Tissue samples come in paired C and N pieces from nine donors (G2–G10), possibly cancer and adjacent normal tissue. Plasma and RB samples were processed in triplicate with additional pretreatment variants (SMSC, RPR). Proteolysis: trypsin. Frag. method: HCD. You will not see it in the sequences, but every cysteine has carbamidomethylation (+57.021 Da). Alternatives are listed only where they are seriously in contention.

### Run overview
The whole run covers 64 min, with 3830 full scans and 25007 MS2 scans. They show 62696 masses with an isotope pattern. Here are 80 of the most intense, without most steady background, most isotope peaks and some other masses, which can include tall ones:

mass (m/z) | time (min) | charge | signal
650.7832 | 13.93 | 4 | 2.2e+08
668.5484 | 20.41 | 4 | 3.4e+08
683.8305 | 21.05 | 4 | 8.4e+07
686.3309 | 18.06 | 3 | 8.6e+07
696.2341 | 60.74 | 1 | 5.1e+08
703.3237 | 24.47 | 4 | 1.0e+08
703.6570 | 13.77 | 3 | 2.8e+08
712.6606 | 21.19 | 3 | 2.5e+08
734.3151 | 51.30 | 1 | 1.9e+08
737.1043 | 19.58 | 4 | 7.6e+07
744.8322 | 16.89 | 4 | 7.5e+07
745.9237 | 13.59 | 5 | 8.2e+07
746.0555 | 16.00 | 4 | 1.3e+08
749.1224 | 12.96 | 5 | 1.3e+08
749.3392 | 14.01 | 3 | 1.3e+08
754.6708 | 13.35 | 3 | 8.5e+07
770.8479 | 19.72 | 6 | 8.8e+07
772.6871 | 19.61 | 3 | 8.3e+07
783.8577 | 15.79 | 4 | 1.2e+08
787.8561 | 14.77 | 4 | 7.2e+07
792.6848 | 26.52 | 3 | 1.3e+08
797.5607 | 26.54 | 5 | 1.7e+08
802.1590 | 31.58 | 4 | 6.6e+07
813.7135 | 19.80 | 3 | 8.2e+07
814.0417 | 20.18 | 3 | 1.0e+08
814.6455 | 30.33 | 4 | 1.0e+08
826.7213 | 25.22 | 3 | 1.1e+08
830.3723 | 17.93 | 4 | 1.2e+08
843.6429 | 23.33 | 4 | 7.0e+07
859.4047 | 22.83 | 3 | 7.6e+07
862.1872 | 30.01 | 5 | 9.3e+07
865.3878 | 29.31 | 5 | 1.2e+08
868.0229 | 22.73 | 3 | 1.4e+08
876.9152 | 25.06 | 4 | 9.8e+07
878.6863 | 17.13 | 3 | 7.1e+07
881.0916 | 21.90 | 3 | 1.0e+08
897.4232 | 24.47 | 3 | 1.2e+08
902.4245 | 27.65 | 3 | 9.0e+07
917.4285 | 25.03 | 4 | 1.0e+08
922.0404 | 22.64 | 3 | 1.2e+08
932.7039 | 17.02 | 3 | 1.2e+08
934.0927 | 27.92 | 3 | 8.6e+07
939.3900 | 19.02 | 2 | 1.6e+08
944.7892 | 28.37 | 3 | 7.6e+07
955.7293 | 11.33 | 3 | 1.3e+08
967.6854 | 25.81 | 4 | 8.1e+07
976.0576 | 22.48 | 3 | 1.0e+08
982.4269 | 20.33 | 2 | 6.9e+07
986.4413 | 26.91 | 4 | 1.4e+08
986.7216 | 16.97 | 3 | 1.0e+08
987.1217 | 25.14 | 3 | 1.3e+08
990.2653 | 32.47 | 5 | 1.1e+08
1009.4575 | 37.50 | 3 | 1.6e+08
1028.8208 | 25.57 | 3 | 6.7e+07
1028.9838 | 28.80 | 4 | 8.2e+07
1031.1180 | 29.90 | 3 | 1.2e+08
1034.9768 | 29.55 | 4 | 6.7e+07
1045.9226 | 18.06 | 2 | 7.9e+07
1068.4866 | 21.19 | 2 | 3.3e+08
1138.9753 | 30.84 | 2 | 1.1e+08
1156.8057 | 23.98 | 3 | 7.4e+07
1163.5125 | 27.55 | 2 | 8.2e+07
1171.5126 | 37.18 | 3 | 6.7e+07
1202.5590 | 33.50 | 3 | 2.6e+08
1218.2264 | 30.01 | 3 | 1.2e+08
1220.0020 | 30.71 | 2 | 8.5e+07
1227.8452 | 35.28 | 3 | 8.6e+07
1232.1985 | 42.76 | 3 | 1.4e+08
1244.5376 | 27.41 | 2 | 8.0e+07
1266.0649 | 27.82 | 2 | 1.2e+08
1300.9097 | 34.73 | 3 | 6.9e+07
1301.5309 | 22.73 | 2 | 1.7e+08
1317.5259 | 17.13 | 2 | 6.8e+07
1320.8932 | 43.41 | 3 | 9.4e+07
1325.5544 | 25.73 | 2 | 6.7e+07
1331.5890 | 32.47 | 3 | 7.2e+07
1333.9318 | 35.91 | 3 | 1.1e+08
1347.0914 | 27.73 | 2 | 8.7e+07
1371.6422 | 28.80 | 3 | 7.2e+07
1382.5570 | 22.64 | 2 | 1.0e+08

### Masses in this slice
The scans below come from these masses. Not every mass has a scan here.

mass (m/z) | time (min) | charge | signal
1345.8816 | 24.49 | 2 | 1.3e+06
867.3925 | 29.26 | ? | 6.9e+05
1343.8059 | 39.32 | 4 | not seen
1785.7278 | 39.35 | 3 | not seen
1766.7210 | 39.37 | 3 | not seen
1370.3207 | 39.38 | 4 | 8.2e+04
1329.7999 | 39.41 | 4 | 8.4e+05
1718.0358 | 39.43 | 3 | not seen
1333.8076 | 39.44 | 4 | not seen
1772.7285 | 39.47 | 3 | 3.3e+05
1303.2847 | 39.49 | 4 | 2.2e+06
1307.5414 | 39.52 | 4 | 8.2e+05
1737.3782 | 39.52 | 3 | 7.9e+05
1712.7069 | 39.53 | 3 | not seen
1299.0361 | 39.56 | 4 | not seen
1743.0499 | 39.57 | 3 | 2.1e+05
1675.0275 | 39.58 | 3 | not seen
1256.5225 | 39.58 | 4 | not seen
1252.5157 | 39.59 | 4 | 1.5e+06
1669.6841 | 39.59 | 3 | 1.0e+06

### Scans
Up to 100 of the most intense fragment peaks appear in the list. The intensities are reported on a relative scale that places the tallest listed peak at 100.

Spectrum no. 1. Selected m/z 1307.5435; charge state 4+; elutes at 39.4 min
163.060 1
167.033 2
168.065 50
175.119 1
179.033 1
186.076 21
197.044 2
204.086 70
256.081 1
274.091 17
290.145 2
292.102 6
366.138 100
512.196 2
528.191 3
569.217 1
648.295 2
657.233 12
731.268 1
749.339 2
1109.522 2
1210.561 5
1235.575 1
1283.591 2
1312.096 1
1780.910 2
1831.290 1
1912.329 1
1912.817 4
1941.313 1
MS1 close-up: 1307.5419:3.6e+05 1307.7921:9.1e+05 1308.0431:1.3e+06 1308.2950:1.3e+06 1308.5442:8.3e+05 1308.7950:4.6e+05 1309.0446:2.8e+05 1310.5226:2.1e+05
Fragment matches: -
Ranked matches: none found

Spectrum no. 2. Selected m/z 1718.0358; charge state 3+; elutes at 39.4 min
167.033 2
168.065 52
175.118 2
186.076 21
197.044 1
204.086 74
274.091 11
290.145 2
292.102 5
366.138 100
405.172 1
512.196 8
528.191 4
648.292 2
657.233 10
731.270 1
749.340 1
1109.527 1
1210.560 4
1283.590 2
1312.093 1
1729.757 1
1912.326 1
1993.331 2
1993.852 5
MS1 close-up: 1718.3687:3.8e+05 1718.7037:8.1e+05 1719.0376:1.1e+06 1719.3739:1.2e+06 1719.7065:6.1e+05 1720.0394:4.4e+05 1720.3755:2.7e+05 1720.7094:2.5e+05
Fragment matches:
175.118  y1
290.145  y2
405.172  y3
648.292  y6
749.340  y7
168.065  oxonium HexNAc-2H2O
186.076  oxonium HexNAc-H2O
204.086  oxonium HexNAc
274.091  oxonium NeuAc-H2O
292.102  oxonium NeuAc
366.138  oxonium HexHexNAc
528.191  oxonium Hex2HexNAc
657.233  oxonium HexHexNAcNeuAc
1210.560  Y1++
1312.093  Y2++
Ranked matches:
- SLGSGGSVSQLFSNFTGSVDDR plus an N-glycan near 2935 Da; its composition is open 90%

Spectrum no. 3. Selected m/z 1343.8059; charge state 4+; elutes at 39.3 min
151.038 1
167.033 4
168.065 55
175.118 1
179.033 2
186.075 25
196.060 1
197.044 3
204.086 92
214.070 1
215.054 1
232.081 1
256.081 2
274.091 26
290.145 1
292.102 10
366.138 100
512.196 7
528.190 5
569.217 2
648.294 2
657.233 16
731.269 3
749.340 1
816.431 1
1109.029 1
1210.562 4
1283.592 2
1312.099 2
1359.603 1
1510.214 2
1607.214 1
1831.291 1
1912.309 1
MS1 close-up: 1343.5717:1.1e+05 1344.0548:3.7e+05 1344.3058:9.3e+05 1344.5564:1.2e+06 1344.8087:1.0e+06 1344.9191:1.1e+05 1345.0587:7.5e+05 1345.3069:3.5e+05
Fragment matches: -
Ranked matches: unidentified

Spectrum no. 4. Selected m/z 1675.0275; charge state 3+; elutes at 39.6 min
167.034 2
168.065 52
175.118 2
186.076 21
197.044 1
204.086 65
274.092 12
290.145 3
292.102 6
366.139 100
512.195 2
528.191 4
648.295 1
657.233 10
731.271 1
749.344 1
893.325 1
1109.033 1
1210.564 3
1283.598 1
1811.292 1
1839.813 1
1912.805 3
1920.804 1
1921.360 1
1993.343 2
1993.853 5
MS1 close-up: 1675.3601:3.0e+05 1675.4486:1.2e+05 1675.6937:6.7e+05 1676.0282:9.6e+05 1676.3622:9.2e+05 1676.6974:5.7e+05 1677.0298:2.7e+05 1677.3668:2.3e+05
Fragment matches: -
Ranked matches: unassigned

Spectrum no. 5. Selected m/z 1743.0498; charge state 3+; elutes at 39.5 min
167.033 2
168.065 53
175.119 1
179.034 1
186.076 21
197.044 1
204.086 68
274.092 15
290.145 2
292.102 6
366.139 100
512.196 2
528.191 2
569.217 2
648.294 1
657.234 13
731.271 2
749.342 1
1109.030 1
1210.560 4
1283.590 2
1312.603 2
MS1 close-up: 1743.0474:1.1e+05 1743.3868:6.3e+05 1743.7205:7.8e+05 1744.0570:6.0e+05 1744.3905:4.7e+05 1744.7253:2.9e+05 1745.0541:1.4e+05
Fragment matches: -
Ranked matches: none found

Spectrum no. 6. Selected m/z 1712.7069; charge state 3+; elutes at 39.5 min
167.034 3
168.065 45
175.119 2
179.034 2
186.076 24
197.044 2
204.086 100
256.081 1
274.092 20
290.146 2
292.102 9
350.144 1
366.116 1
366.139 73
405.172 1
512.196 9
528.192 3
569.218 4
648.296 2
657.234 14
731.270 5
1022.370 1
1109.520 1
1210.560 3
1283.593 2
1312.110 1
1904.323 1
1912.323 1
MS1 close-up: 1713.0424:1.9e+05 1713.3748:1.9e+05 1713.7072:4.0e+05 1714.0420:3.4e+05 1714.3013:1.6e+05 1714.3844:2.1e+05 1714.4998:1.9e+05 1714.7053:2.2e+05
Fragment matches: -
Ranked matches: no peptide assigned

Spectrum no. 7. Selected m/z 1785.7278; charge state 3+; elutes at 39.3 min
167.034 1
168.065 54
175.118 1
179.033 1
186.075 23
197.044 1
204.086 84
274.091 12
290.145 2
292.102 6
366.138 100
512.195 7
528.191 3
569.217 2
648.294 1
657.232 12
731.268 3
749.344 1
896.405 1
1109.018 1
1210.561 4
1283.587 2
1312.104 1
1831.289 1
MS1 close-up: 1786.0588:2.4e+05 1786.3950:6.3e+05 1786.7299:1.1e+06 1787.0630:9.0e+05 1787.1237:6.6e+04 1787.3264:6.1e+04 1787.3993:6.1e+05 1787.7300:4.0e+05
Fragment matches:
175.118  y1
290.145  y2
648.294  y6
749.344  y7
896.405  y8
168.065  oxonium HexNAc-2H2O
186.075  oxonium HexNAc-H2O
204.086  oxonium HexNAc
274.091  oxonium NeuAc-H2O
292.102  oxonium NeuAc
366.138  oxonium HexHexNAc
528.191  oxonium Hex2HexNAc
657.232  oxonium HexHexNAcNeuAc
1109.018  Y0++
1210.561  Y1++
1312.104  Y2++
Ranked matches:
- SLGSGGSVSQLFSNFTGSVDDR with an N-glycan of about 3138 Da, composition not settled 90%

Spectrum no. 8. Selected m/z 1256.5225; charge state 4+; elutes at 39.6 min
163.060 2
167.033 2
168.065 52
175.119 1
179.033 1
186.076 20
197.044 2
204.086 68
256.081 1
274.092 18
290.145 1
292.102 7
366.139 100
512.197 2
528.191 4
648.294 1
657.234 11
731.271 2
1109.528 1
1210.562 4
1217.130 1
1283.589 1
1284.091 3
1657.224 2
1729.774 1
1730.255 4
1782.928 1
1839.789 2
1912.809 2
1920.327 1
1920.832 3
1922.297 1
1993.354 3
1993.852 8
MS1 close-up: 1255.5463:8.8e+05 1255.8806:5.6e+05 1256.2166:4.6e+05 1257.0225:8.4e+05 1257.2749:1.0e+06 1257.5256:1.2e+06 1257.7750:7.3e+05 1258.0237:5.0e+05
Fragment matches: -
Ranked matches: none found

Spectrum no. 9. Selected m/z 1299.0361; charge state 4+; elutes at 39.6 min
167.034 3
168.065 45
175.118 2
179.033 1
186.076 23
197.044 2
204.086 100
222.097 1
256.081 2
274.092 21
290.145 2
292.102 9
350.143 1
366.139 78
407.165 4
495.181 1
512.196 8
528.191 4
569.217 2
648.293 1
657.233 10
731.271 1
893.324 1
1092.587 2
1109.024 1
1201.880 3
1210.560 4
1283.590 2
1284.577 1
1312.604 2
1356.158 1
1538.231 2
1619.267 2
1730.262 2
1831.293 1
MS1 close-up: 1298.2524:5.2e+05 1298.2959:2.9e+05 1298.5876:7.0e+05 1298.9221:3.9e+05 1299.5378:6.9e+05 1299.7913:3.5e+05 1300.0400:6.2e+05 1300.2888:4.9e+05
Fragment matches: -
Ranked matches: no reliable match

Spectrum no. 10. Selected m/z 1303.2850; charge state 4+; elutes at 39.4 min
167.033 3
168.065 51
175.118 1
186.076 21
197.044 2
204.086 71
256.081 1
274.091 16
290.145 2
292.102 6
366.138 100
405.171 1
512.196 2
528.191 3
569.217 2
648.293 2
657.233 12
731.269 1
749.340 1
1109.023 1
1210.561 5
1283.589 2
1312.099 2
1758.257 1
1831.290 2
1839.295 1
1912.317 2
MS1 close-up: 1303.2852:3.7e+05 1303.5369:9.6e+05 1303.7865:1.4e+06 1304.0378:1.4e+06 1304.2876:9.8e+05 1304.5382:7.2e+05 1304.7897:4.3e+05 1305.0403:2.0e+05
Fragment matches:
175.118  y1
290.145  y2
405.171  y3
648.293  y6
749.340  y7
168.065  oxonium HexNAc-2H2O
186.076  oxonium HexNAc-H2O
204.086  oxonium HexNAc
274.091  oxonium NeuAc-H2O
292.102  oxonium NeuAc
366.138  oxonium HexHexNAc
512.196  oxonium HexHexNAcFuc
528.191  oxonium Hex2HexNAc
657.233  oxonium HexHexNAcNeuAc
1109.023  Y0++
1210.561  Y1++
1283.589  Y1+Fuc++
1312.099  Y2++
Ranked matches:
- SLGSGGSVSQLFSN[Glycan:HexNAc7Hex7Fuc1NeuAc1]FTGSVDDR 90%

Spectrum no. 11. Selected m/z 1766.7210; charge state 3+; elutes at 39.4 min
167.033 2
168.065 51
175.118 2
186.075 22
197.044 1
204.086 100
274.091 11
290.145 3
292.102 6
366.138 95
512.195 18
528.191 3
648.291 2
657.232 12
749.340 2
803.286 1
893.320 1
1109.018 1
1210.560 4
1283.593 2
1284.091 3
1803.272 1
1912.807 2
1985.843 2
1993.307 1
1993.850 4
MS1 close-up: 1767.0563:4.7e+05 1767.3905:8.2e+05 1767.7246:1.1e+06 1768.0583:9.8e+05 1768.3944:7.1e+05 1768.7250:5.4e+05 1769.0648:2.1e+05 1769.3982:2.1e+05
Fragment matches: -
Ranked matches: unassigned

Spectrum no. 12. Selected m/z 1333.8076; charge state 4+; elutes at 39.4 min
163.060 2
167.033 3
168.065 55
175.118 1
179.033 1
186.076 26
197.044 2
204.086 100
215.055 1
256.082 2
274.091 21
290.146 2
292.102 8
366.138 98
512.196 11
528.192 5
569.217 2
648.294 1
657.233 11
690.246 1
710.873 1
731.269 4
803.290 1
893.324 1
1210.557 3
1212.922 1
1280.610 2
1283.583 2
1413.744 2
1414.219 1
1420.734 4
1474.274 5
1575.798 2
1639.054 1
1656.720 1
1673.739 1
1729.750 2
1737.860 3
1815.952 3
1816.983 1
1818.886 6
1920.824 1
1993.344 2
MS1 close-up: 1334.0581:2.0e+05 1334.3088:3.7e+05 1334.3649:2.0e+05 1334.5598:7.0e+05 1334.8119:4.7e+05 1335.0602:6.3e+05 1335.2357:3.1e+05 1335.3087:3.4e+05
Fragment matches: -
Ranked matches: none found

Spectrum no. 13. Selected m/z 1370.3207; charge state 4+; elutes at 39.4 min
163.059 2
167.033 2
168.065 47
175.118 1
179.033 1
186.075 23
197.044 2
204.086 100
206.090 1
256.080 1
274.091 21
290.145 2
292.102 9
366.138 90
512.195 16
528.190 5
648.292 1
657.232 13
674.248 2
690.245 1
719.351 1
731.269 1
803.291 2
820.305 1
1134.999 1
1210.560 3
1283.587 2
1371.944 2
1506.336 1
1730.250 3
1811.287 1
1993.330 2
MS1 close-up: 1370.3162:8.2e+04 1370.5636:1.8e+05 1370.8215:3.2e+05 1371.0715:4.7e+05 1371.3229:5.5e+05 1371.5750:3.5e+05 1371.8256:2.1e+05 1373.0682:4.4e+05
Fragment matches: -
Ranked matches: not identified

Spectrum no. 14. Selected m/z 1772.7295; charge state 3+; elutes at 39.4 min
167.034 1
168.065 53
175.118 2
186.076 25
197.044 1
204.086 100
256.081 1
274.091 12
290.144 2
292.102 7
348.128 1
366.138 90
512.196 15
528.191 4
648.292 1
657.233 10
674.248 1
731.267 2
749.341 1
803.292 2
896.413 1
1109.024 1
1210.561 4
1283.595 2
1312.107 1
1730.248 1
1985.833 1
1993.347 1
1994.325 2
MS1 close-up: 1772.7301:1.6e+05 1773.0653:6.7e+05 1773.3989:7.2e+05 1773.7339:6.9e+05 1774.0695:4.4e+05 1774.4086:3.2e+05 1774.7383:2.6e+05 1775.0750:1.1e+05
Fragment matches:
175.118  y1
290.144  y2
648.292  y6
749.341  y7
896.413  y8
168.065  oxonium HexNAc-2H2O
186.076  oxonium HexNAc-H2O
204.086  oxonium HexNAc
274.091  oxonium NeuAc-H2O
292.102  oxonium NeuAc
366.138  oxonium HexHexNAc
512.196  oxonium HexHexNAcFuc
528.191  oxonium Hex2HexNAc
657.233  oxonium HexHexNAcNeuAc
1109.024  Y0++
1210.561  Y1++
1283.595  Y1+Fuc++
1312.107  Y2++
Ranked matches:
- SLGSGGSVSQLFSNFTGSVDDR plus an N-glycan near 3098 Da; its composition is open, taking the precursor as the M+1 isotope peak 90%

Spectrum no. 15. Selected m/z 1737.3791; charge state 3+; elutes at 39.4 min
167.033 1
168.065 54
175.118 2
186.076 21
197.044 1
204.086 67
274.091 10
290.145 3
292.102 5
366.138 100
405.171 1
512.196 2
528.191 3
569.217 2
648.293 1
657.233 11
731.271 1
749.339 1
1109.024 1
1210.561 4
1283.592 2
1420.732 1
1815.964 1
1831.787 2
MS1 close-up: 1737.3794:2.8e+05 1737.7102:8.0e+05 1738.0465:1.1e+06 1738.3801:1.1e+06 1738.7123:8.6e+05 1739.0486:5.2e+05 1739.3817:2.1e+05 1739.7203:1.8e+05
Fragment matches:
175.118  y1
290.145  y2
405.171  y3
648.293  y6
749.339  y7
168.065  oxonium HexNAc-2H2O
186.076  oxonium HexNAc-H2O
204.086  oxonium HexNAc
274.091  oxonium NeuAc-H2O
292.102  oxonium NeuAc
366.138  oxonium HexHexNAc
512.196  oxonium HexHexNAcFuc
528.191  oxonium Hex2HexNAc
657.233  oxonium HexHexNAcNeuAc
1109.024  Y0++
1210.561  Y1++
1283.592  Y1+Fuc++
Ranked matches:
- SLGSGGSVSQLFSN[Glycan:HexNAc7Hex7Fuc1NeuAc1]FTGSVDDR 90%

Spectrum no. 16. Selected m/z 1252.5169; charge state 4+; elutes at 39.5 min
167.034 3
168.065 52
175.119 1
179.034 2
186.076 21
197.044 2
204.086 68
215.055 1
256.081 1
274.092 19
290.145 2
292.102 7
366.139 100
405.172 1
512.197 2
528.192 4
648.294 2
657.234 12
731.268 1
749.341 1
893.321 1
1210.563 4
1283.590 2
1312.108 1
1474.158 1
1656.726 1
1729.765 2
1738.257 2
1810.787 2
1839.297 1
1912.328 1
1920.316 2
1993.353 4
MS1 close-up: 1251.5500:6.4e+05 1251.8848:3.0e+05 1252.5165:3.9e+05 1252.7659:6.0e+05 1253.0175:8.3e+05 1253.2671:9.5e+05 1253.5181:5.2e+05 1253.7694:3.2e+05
Fragment matches:
175.119  y1
290.145  y2
405.172  y3
648.294  y6
749.341  y7
168.065  oxonium HexNAc-2H2O
186.076  oxonium HexNAc-H2O
204.086  oxonium HexNAc
274.092  oxonium NeuAc-H2O
292.102  oxonium NeuAc
366.139  oxonium HexHexNAc
512.197  oxonium HexHexNAcFuc
528.192  oxonium Hex2HexNAc
657.234  oxonium HexHexNAcNeuAc
1210.563  Y1++
1283.590  Y1+Fuc++
1312.108  Y2++
1474.158  Y4++
Ranked matches:
- SLGSGGSVSQLFSN[Glycan:HexNAc6Hex7Fuc1NeuAc1]FTGSVDDR 90%

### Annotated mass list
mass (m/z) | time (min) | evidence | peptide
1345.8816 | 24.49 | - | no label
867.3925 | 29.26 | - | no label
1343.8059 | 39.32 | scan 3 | no label
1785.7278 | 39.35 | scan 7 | SLGSGGSVSQLFSNFTGSVDDR with an N-glycan of about 3138 Da, composition not settled
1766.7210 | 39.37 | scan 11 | no label
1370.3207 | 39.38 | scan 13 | no label
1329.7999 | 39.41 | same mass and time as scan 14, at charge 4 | SLGSGGSVSQLFSNFTGSVDDR with an N-glycan of about 3098 Da, composition not settled, taking the precursor as the M+1 isotope peak
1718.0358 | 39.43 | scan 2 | SLGSGGSVSQLFSNFTGSVDDR carrying about 2935 Da of N-glycan of unsettled composition
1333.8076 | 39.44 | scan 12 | no label
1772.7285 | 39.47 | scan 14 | SLGSGGSVSQLFSNFTGSVDDR carrying about 3098 Da of N-glycan of unsettled composition, taking the precursor as the M+1 isotope peak
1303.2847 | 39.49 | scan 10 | SLGSGGSVSQLFSN[Glycan:HexNAc7Hex7Fuc1NeuAc1]FTGSVDDR
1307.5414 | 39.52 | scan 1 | no label
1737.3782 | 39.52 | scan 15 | SLGSGGSVSQLFSN[Glycan:HexNAc7Hex7Fuc1NeuAc1]FTGSVDDR
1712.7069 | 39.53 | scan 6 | no label
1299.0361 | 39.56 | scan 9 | no label
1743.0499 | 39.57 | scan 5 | no label
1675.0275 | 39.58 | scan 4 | no label
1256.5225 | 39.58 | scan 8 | no label
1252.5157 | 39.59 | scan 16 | SLGSGGSVSQLFSN[Glycan:HexNAc6Hex7Fuc1NeuAc1]FTGSVDDR
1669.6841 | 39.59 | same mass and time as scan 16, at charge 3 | SLGSGGSVSQLFSN[Glycan:HexNAc6Hex7Fuc1NeuAc1]FTGSVDDR